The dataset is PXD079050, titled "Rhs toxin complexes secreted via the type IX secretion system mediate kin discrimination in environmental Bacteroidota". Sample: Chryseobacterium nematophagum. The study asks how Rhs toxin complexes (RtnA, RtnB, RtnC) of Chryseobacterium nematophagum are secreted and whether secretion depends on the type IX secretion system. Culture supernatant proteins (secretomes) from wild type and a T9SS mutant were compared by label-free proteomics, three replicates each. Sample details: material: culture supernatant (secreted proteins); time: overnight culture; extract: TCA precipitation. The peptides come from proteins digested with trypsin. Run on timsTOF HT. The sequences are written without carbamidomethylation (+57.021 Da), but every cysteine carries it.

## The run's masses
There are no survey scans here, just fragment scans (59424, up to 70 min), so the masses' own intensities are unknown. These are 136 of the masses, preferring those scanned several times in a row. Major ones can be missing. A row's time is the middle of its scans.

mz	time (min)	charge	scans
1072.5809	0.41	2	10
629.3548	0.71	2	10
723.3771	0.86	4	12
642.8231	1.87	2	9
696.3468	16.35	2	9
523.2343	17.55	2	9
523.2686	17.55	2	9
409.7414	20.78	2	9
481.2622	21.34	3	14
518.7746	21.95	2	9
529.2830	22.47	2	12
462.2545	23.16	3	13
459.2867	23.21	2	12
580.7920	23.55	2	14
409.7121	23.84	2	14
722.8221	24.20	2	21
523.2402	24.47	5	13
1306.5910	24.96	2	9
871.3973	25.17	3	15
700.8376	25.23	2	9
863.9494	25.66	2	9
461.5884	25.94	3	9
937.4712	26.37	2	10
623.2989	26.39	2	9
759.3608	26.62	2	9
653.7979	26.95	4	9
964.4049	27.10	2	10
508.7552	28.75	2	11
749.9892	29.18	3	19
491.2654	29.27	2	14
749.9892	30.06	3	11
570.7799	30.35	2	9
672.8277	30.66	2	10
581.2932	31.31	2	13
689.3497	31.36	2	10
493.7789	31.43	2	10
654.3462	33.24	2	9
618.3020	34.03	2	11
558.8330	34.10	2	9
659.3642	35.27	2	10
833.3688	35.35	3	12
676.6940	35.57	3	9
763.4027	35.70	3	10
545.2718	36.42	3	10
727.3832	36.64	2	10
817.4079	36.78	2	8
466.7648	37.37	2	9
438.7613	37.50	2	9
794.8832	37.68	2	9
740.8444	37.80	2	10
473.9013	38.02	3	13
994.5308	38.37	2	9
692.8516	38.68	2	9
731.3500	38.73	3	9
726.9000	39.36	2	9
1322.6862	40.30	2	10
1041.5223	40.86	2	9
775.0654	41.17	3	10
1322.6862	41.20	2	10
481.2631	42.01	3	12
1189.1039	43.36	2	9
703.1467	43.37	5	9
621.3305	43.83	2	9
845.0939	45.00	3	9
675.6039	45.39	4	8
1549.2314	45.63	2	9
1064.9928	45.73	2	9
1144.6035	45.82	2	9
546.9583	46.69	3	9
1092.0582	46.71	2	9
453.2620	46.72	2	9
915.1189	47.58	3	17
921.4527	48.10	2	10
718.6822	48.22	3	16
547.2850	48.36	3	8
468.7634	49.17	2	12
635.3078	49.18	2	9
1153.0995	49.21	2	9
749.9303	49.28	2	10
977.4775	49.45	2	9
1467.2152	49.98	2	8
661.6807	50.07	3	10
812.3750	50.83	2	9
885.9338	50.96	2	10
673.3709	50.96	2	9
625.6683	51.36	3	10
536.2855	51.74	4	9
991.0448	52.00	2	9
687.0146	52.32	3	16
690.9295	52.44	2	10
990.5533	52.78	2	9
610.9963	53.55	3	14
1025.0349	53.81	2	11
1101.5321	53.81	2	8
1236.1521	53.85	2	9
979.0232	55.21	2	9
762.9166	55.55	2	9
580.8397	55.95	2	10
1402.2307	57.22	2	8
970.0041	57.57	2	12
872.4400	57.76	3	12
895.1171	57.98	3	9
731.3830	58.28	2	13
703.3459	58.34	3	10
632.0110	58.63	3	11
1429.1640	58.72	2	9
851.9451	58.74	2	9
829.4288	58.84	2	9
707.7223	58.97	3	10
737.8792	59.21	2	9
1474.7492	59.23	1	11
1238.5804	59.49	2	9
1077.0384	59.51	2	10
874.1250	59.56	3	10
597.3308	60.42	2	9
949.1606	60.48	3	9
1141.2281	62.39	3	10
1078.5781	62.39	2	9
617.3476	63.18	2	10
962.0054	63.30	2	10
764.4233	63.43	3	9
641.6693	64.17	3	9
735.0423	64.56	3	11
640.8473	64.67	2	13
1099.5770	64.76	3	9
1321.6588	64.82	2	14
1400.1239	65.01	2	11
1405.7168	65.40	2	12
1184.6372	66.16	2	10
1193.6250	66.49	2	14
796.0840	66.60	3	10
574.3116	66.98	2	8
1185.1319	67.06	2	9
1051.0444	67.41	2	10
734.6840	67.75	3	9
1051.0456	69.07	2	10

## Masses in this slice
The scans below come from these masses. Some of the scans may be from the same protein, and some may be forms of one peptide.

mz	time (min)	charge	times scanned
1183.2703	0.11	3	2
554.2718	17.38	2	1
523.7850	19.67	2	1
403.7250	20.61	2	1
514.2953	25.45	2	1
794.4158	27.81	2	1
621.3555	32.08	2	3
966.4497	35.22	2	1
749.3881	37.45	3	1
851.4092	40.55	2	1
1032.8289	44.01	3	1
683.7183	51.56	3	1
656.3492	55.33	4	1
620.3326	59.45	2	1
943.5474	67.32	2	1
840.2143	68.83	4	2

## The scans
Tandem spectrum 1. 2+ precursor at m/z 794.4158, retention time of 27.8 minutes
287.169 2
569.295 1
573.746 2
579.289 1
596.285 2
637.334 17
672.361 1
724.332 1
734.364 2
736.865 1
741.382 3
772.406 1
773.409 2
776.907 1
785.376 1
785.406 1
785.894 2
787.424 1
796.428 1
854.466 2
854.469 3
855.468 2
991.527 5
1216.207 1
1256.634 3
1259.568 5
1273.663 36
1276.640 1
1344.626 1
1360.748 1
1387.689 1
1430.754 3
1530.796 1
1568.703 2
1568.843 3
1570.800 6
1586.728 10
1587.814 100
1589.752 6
Ranked matches:
1) GTGVPNAHLQGMHLR - 90%
Ion assignments: 741.382 = y6 | 854.466 = y7 +L | 991.527 = y8 +H | 1273.663 = y11 +PNA | 637.334 = y11(2+) | 1530.796 = y14 +TGV | 734.364 = b8 | 1256.634 = y11-NH3 | 579.289 = b7-H2O | 785.406 = precursor-H2O(2+) | 785.894 = precursor-NH3(2+) | 1587.814 = precursor

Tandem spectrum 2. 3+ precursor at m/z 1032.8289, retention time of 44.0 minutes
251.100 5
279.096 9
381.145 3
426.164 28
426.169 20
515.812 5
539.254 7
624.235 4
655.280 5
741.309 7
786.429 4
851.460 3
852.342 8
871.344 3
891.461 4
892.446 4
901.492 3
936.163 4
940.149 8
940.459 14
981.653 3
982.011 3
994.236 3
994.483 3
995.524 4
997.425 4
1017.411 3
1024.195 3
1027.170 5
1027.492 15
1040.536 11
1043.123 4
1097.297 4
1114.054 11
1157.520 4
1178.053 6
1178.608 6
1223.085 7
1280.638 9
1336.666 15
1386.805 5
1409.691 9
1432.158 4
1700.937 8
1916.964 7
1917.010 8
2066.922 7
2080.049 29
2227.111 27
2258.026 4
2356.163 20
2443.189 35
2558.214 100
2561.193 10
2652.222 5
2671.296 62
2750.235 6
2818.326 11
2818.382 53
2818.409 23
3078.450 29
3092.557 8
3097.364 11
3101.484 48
Ranked matches:
1) DYFIDSEFYTDEGEKIDKPTQEVISK - 99%
Ion assignments: 901.492 = y8 | 786.429 = y14(2+) | 1700.937 = y15 +E | 1916.964 = y17 +TD | 2080.049 = y18 +Y | 1040.536 = y18(2+) | 2227.111 = y19 +F | 1114.054 = y19(2+) | 2356.163 = y20 +E | 2443.189 = y21 +S | 2558.214 = y22 +D | 2671.296 = y23 +I | 2818.382 = y24 +F | 1409.691 = y24(2+) | 994.483 = y25(3+) +Y | 279.096 = b2 +DY | 426.164 = b3 +F | 539.254 = b4 +I | 741.309 = b6 +DS | 1017.411 = b8 +EF | 2750.235 = b23 | 1432.158 = b24(2+) +I | 852.342 = b7-H2O | 251.100 = a2

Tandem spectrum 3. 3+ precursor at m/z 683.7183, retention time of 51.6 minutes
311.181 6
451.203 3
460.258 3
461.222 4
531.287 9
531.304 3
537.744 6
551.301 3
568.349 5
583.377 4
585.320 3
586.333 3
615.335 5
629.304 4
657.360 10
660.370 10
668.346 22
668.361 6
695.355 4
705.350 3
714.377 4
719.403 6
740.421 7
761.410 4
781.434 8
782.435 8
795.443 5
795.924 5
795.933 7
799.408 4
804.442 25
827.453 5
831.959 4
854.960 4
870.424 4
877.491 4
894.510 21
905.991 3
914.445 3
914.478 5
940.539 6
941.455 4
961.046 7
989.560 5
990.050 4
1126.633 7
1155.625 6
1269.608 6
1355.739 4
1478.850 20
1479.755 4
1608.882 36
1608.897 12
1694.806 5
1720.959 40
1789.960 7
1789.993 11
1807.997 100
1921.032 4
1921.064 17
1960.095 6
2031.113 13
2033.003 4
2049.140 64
Ranked matches:
1) AGLSIEDIDKILIHQANAK - 99%
Ion assignments: 531.287 = y5 | 668.346 = y6 +H | 781.434 = y7 +I | 894.510 = y8 +L | 568.349 = y10(2+) +KI | 1478.850 = y13 +DID | 804.442 = y14(2+) +E | 1720.959 = y15 +I | 1807.997 = y16 +S | 1921.064 = y17 +L | 961.046 = y17(2+) | 989.560 = y18(2+) +G | 799.408 = b8 | 914.445 = b9 +D | 1155.625 = b11 +KI | 877.491 = y8-NH3 | 795.443 = y14-H2O(2+) | 795.924 = y14-NH3(2+) | 1789.993 = y16-H2O | 1960.095 = y18-H2O | 2049.140 = precursor | 451.203 = HQAN internal

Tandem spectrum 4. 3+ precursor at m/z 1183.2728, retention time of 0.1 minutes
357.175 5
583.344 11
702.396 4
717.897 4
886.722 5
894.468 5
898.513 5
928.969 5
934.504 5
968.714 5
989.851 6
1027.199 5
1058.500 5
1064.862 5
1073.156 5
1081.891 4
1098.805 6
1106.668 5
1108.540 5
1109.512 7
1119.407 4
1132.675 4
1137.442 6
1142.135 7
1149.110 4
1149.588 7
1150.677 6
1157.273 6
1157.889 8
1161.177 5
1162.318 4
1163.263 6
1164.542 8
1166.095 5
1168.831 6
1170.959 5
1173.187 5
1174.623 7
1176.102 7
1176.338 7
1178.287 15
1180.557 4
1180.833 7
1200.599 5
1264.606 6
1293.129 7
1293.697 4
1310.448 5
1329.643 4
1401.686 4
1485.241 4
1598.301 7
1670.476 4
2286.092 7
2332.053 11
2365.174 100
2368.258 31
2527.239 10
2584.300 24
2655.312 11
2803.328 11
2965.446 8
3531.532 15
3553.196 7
Ranked matches:
1) LIENLYFAGQINGTTGYEEAAGQGLIAGINAHNK - 90%
Ion assignments: 717.897 = y15(2+) | 2286.092 = y23 | 2527.239 = y25 +QI | 2584.300 = y26 +G | 2655.312 = y27 +A | 1401.686 = y28(2+) +F | 1064.862 = y31(3+) +NLY | 583.344 = b5 | 1149.588 = b10 | 2965.446 = b29

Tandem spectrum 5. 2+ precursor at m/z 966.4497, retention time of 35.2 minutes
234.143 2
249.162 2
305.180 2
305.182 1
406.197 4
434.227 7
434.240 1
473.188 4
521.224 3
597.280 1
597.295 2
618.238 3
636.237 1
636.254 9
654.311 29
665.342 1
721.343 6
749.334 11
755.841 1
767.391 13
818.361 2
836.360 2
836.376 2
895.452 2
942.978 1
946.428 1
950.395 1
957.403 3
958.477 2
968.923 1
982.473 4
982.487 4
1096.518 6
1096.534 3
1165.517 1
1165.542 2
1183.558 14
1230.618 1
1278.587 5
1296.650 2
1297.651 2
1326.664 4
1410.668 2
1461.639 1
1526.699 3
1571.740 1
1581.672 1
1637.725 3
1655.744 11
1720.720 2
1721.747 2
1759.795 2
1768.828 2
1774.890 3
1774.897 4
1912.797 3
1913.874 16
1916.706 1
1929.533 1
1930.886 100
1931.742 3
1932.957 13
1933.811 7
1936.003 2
Ranked matches:
1) YIEDDLSNSQIGYEASK - 99%
Ion assignments: 234.143 = y2 +SK | 305.182 = y3 +A | 434.227 = y4 +E | 597.295 = y5 +Y | 654.311 = y6 +G | 767.391 = y7 +I | 895.452 = y8 +Q | 982.487 = y9 +S | 1096.534 = y10 +N | 1183.558 = y11 +S | 1296.650 = y12 +L | 1526.699 = y14 +DD | 1655.744 = y15 +E | 1768.828 = y16 +I | 406.197 = b3 +YIE | 521.224 = b4 +D | 636.254 = b5 +D | 749.334 = b6 +L | 836.360 = b7 +S | 950.395 = b8 +N | 1165.517 = b10 +SQ | 1278.587 = b11 +I | 1165.542 = y11-H2O | 1637.725 = y15-H2O | 618.238 = b5-H2O | 818.361 = b7-H2O | 249.162 = a2 | 721.343 = a6 | 473.188 = IEDD internal | 1297.651 = y12+i

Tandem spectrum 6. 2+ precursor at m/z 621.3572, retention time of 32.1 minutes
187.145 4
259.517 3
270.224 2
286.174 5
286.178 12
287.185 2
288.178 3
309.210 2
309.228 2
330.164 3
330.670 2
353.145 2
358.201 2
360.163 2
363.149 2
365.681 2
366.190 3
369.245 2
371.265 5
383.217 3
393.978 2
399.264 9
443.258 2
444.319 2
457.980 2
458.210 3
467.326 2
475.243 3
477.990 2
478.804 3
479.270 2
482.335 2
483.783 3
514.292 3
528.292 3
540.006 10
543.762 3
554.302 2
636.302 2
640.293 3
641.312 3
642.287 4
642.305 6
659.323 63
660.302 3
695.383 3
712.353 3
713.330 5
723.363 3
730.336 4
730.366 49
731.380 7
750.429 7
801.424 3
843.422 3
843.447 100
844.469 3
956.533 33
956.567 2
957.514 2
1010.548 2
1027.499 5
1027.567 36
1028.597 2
Ranked matches:
1) TLAIIAPSHYR - 99%
Ion assignments: 475.243 = y3 +HYR | 659.323 = y5 +PS | 330.164 = y5(2+) | 730.366 = y6 +A | 365.681 = y6(2+) | 843.447 = y7 +I | 956.533 = y8 +I | 1027.567 = y9 +A | 514.292 = y9(2+) | 286.178 = b3 +TLA | 399.264 = b4 +I | 458.210 = y3-NH3 | 641.312 = y5-H2O | 642.305 = y5-NH3 | 712.353 = y6-H2O | 713.330 = y6-NH3 | 1010.548 = y9-NH3 | 187.145 = a2 | 371.265 = a4

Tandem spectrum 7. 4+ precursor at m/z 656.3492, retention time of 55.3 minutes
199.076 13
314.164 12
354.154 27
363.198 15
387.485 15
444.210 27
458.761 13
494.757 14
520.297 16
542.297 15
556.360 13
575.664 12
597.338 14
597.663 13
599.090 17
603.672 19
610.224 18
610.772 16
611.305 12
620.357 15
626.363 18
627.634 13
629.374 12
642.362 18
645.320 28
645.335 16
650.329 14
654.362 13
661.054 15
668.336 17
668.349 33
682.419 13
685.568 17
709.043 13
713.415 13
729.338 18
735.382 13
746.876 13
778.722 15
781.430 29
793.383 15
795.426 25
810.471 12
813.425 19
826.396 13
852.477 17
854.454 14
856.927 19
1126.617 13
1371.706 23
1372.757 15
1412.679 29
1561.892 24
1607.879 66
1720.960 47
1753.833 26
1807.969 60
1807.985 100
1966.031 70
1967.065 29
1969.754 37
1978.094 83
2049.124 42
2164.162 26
Against scan 3, this peptide measures about 573.23 Da heavier. The peaks in common include that scan's y6, y7, y15 and y16.
Ranked matches:
1) ETIDDAGLSIEDIDKILIHQANAK - 90%
Ion assignments: 668.349 = y6 | 781.430 = y7 +I | 1607.879 = y14 | 1720.960 = y15 +I | 1807.985 = y16 +S | 1978.094 = y18 +GL | 2049.124 = y19 +A | 2164.162 = y20 +D | 795.426 = y14-H2O(2+) | 852.477 = y15-NH3(2+)

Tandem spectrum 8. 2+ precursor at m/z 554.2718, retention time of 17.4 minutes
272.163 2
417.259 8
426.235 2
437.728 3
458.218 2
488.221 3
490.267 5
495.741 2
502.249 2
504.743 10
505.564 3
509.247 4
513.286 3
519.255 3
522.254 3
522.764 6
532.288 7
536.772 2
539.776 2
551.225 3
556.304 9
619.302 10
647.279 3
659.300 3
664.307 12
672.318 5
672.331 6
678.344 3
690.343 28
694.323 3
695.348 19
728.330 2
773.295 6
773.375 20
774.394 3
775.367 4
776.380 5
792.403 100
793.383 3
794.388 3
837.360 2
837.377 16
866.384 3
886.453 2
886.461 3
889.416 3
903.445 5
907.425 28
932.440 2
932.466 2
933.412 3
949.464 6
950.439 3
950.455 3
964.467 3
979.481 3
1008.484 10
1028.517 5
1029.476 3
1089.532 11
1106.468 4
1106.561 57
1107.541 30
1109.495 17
Ranked matches:
1) VTDPYDRNK - 90%
Ion assignments: 417.259 = y3 +RNK | 532.288 = y4 +D | 695.348 = y5 +Y | 792.403 = y6 +P | 907.425 = y7 +D | 1008.484 = y8 +T | 504.743 = y8(2+) | 774.394 = y6-H2O | 775.367 = y6-NH3 | 889.416 = y7-H2O | 495.741 = y8-H2O(2+) | 1107.541 = precursor
Further peaks fit a co-eluting peptide: SALM[Oxidation]AESQQK (2+, m/z 554.77): 272.163 = b3 | 490.267 = y4 | 690.343 = y6 | 837.377 = y7

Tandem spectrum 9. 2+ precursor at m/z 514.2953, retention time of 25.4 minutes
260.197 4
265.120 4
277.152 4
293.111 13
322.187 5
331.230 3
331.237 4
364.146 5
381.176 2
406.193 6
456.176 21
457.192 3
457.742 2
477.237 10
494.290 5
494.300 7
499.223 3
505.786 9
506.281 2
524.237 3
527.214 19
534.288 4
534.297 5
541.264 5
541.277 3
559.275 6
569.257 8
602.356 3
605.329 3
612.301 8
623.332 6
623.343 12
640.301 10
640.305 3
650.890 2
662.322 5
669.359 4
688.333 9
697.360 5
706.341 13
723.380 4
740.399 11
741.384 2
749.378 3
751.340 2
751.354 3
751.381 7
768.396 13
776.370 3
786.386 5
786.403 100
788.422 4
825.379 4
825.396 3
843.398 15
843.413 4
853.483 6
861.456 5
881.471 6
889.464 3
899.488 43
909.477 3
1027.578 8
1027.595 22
Ranked matches:
1) KIYEYALK - 99%
Ion assignments: 260.197 = y2 +LK | 331.237 = y3 +A | 494.300 = y4 +Y | 623.343 = y5 +E | 786.403 = y6 +Y | 899.488 = y7 +I | 534.288 = b4 | 697.360 = b5 +Y | 768.396 = b6 +A | 881.471 = b7 +L | 605.329 = y5-H2O | 751.354 = b6-NH3 | 669.359 = a5 | 740.399 = a6 | 853.483 = a7 | 505.786 = precursor-NH3(2+) | 1027.578 = precursor | 456.176 = YEY internal | 477.237 = EYAL internal | 527.214 = YEYA internal

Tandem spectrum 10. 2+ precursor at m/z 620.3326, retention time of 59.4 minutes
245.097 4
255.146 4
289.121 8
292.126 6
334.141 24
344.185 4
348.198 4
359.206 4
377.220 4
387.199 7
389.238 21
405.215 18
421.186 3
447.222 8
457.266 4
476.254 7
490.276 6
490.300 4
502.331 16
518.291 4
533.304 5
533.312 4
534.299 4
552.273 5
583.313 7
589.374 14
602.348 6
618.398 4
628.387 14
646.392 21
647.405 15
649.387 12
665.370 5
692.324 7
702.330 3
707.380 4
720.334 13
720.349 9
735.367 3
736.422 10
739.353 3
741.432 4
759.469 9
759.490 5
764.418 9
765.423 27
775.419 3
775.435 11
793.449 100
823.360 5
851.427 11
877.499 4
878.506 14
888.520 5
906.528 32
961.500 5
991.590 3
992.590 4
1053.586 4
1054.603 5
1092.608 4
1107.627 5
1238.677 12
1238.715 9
Ranked matches: not identified

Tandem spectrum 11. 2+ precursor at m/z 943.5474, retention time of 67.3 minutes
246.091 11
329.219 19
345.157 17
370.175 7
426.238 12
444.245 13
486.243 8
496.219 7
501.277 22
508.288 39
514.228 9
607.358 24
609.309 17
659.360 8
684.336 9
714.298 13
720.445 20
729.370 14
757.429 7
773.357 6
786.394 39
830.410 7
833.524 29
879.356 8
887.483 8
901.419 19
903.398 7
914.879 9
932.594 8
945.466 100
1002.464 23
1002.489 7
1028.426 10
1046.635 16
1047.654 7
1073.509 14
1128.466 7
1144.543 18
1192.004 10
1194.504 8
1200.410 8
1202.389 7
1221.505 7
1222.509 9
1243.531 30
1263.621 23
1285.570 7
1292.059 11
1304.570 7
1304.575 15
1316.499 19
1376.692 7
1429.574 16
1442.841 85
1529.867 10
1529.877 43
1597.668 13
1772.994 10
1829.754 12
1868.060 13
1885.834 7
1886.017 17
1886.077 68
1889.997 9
Ranked matches:
1) ISGVSPADINVLLVYLGR - 99%
Ion assignments: 508.288 = y4 | 607.358 = y5 +V | 720.445 = y6 +L | 833.524 = y7 +L | 932.594 = y8 +V | 1046.635 = y9 +N | 1442.841 = y13 | 1529.867 = y14 +S | 1772.994 = y17 +SGV | 444.245 = b5 | 426.238 = b5-H2O | 1886.077 = precursor

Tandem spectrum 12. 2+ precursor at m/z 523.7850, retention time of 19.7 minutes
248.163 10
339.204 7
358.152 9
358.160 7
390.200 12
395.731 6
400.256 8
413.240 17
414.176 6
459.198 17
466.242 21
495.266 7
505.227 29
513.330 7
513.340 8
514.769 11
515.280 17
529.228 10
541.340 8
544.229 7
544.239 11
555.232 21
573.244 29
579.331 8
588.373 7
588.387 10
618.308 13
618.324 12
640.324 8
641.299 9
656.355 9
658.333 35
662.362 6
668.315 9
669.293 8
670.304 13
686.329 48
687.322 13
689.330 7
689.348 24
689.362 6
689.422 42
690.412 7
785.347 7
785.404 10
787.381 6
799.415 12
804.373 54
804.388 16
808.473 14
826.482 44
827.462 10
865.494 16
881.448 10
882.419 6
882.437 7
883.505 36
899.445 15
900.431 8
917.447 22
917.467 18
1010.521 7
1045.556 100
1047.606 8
Ranked matches:
1) YGHTNIITK - 99%
Ion assignments: 248.163 = y2 +TK | 588.373 = y5 +NII | 689.422 = y6 +T | 826.482 = y7 +H | 883.505 = y8 +G | 358.152 = b3 +YGH | 459.198 = b4 +T | 573.244 = b5 +N | 686.329 = b6 +I | 799.415 = b7 +I | 808.473 = y7-H2O | 865.494 = y8-H2O | 555.232 = b5-H2O | 668.315 = b6-H2O | 658.333 = a6 | 466.242 = HTNI internal

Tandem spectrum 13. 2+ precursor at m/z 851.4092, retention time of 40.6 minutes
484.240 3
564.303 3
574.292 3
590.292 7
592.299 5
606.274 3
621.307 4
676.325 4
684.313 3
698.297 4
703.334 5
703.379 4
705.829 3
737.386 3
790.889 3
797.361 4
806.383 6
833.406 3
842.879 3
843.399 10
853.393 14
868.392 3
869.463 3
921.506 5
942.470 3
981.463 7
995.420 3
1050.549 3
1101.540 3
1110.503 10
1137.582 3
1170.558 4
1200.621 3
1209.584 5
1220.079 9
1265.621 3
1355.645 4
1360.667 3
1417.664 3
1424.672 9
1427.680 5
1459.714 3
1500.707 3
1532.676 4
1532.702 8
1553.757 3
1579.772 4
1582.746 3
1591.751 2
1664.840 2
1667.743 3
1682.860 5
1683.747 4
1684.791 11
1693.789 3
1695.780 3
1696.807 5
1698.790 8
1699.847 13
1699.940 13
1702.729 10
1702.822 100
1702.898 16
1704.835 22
Ranked matches:
1) LSEYVEDYINTAER - 90%
Ion assignments: 590.292 = y5 | 703.379 = y6 +I | 981.463 = y8 +DY | 1110.503 = y9 +E | 1209.584 = y10 +V | 592.299 = b5 | 574.292 = b5-H2O | 703.334 = b6-H2O | 564.303 = a5 | 842.879 = precursor-NH3(2+)

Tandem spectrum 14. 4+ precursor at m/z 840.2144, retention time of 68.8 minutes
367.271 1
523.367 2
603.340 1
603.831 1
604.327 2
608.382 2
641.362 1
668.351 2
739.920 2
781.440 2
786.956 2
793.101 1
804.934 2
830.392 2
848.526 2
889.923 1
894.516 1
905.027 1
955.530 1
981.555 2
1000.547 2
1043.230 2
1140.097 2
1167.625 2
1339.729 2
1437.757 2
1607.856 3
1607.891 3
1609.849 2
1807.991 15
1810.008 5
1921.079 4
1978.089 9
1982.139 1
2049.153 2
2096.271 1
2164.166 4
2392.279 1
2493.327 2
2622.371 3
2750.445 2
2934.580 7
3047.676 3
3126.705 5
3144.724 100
Against scan 7, the neutral mass is about 735.46 Da heavier. Recurring here: that scan's y6, y7, y14, y16, y18, y19 and y20.
Ranked matches:
1) NVPIAIKETIDDAGLSIEDIDKILIHQANAK - 99%
Ion assignments: 668.351 = y6 | 781.440 = y7 +I | 894.516 = y8 +L | 739.920 = y13(2+) | 1607.891 = y14 +E | 1807.991 = y16 +SI | 603.340 = y16(3+) | 1921.079 = y17 +L | 1978.089 = y18 +G | 2049.153 = y19 +A | 2164.166 = y20 +D | 1140.097 = y21(2+) +D | 2392.279 = y22 +I | 2493.327 = y23 +T | 2622.371 = y24 +E | 2750.445 = y25 +K | 2934.580 = y27 +AI | 3047.676 = y28 +I | 3144.724 = y29 +P | 608.382 = b6 | 1437.757 = b14 | 3126.705 = y29-H2O | 1167.625 = b22-NH3(2+)

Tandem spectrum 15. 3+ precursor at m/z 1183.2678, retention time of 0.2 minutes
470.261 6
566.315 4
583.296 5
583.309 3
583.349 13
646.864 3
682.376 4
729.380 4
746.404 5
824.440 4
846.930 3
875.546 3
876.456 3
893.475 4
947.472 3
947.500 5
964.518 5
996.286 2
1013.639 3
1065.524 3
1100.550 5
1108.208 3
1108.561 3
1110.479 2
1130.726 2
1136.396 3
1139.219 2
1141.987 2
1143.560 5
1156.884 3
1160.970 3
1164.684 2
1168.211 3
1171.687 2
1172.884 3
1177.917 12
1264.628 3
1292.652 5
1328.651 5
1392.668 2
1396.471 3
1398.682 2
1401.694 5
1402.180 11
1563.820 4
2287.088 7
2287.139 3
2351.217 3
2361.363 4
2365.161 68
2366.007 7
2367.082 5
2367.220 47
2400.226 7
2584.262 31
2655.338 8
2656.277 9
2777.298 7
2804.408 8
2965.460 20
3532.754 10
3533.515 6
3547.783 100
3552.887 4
The same precursor as scan 4 and at about the same time. Recurring here: scan 4's b5, b29, y26, y27 and y28(2+).
Ranked matches:
1) LIENLYFAGQINGTTGYEEAAGQGLIAGINAHNK - 90%
Ion assignments: 583.296 = y5 | 824.440 = y8 +AGI | 646.864 = y13(2+) | 682.376 = y14(2+) +A | 1563.820 = y16 +EA | 846.930 = y17(2+) +E | 1143.560 = y23(2+) | 2584.262 = y26 +GQI | 1292.652 = y26(2+) | 2655.338 = y27 +A | 1401.694 = y28(2+) +F | 470.261 = b4 | 583.349 = b5 +L | 746.404 = b6 +Y | 893.475 = b7 +F | 964.518 = b8 +A | 2965.460 = b29 | 1392.668 = y28-H2O(2+) | 566.315 = b5-NH3 | 729.380 = b6-NH3 | 876.456 = b7-NH3 | 947.500 = b8-NH3 | 3547.783 = precursor

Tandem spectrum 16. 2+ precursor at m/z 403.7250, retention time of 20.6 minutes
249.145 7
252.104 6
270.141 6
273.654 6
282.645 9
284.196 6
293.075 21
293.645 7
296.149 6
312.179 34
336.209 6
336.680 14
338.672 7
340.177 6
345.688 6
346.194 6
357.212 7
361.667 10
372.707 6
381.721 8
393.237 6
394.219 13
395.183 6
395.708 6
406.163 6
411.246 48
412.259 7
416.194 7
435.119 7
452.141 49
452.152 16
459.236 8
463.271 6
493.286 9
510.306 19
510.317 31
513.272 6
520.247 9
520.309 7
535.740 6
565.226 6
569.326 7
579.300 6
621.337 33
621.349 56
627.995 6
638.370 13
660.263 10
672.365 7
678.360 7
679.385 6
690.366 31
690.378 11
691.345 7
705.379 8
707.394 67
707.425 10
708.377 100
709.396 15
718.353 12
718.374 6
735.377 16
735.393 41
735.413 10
Ranked matches: unidentified

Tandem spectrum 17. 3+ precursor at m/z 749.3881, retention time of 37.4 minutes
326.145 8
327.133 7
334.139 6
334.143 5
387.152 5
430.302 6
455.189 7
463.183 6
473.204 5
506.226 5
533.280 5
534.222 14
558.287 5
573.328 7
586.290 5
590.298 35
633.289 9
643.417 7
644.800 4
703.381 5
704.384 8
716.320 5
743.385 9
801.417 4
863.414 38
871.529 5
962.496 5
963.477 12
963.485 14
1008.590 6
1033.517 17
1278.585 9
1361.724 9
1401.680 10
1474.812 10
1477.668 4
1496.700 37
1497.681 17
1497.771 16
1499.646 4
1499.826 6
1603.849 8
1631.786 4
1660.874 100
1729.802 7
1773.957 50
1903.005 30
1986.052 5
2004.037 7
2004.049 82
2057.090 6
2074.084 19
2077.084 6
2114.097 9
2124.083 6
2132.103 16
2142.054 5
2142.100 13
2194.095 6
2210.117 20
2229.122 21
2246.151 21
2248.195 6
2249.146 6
Ranked matches:
1) NGATEIGELSEHHVENVGLLK - 99%
Ion assignments: 430.302 = y4 | 643.417 = y6 +NV | 871.529 = y8 +VE | 1008.590 = y9 +H | 573.328 = y10(2+) +H | 1361.724 = y12 +SE | 1474.812 = y13 +L | 1603.849 = y14 +E | 1660.874 = y15 +G | 1773.957 = y16 +I | 1903.005 = y17 +E | 2004.037 = y18 +T | 2132.103 = y20 +GA | 473.204 = b5 | 586.290 = b6 +I | 1986.052 = y18-H2O | 2057.090 = y19-H2O | 2114.097 = y20-H2O | 326.145 = b4-H2O | 327.133 = b4-NH3 | 455.189 = b5-H2O | 558.287 = a6 | 743.385 = precursor-H2O(3+) | 2246.151 = precursor
Further peaks fit a co-eluting peptide: FADEAVCIGPAMSK (2+, m/z 748.35): 334.143 = b3 | 463.183 = b4 | 533.280 = y5 | 534.222 = b5 | 590.298 = y6 | 633.289 = b6 | 703.381 = y7 | 863.414 = y8 | 1033.517 = y10

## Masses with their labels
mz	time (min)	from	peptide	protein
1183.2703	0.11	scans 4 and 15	LIENLYFAGQINGTTGYEEAAGQGLIAGINAHNK	mnmG
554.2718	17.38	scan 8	VTDPYDRNK	Ketoacyl-ACP synthase III (A0A3M7LAC9)
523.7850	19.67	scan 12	YGHTNIITK	VOC family protein (A0A3M7LBX4)
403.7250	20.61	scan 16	unknown	-
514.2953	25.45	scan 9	KIYEYALK	Ketoacyl-ACP synthase III (A0A3M7LAC9)
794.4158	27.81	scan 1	GTGVPNAHLQGMHLR	VOC family protein (A0A3M7LBX4)
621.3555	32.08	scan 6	TLAIIAPSHYR	Iron-containing alcohol dehydrogenase (A0A3M7LAL8)
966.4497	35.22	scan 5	YIEDDLSNSQIGYEASK	Ketoacyl-ACP synthase III (A0A3M7LAC9)
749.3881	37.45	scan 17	NGATEIGELSEHHVENVGLLK	VOC family protein (A0A3M7LBX4)
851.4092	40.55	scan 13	LSEYVEDYINTAER	Iron-containing alcohol dehydrogenase (A0A3M7LAL8)
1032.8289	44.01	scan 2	DYFIDSEFYTDEGEKIDKPTQEVISK	Ketoacyl-ACP synthase III (A0A3M7LAC9)
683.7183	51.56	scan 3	AGLSIEDIDKILIHQANAK	Ketoacyl-ACP synthase III (A0A3M7LAC9)
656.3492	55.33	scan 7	ETIDDAGLSIEDIDKILIHQANAK	Ketoacyl-ACP synthase III (A0A3M7LAC9)
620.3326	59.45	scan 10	unknown	-
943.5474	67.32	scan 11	ISGVSPADINVLLVYLGR	mnmG
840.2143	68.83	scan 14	NVPIAIKETIDDAGLSIEDIDKILIHQANAK	Ketoacyl-ACP synthase III (A0A3M7LAC9)

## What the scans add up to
- Scans 1, 12 and 17: 3 peptides of VOC family protein (D1632_09820, A0A3M7LBX4). These scans cover residues 5-13, 45-59 and 111-131 of its 149 residues.
- Scans 2, 3, 5, 7, 8, 9 and 14: 7 peptides of Ketoacyl-ACP synthase III (D1632_08965, A0A3M7LAC9). These scans cover residues 21-46, 58-74, 168-176 and 237-275 of its 355 residues.
- Scans 4, 11 and 15: 2 peptides of tRNA uridine 5-carboxymethylaminomethyl modification enzyme MnmG (mnmG, A0A3M7LF39). These scans cover residues 359-392 and 603-620 of its 620 residues.
- Scans 6 and 13: 2 peptides of Iron-containing alcohol dehydrogenase (D1632_09265, A0A3M7LAL8). These scans cover residues 283-293 and 342-355 of its 387 residues.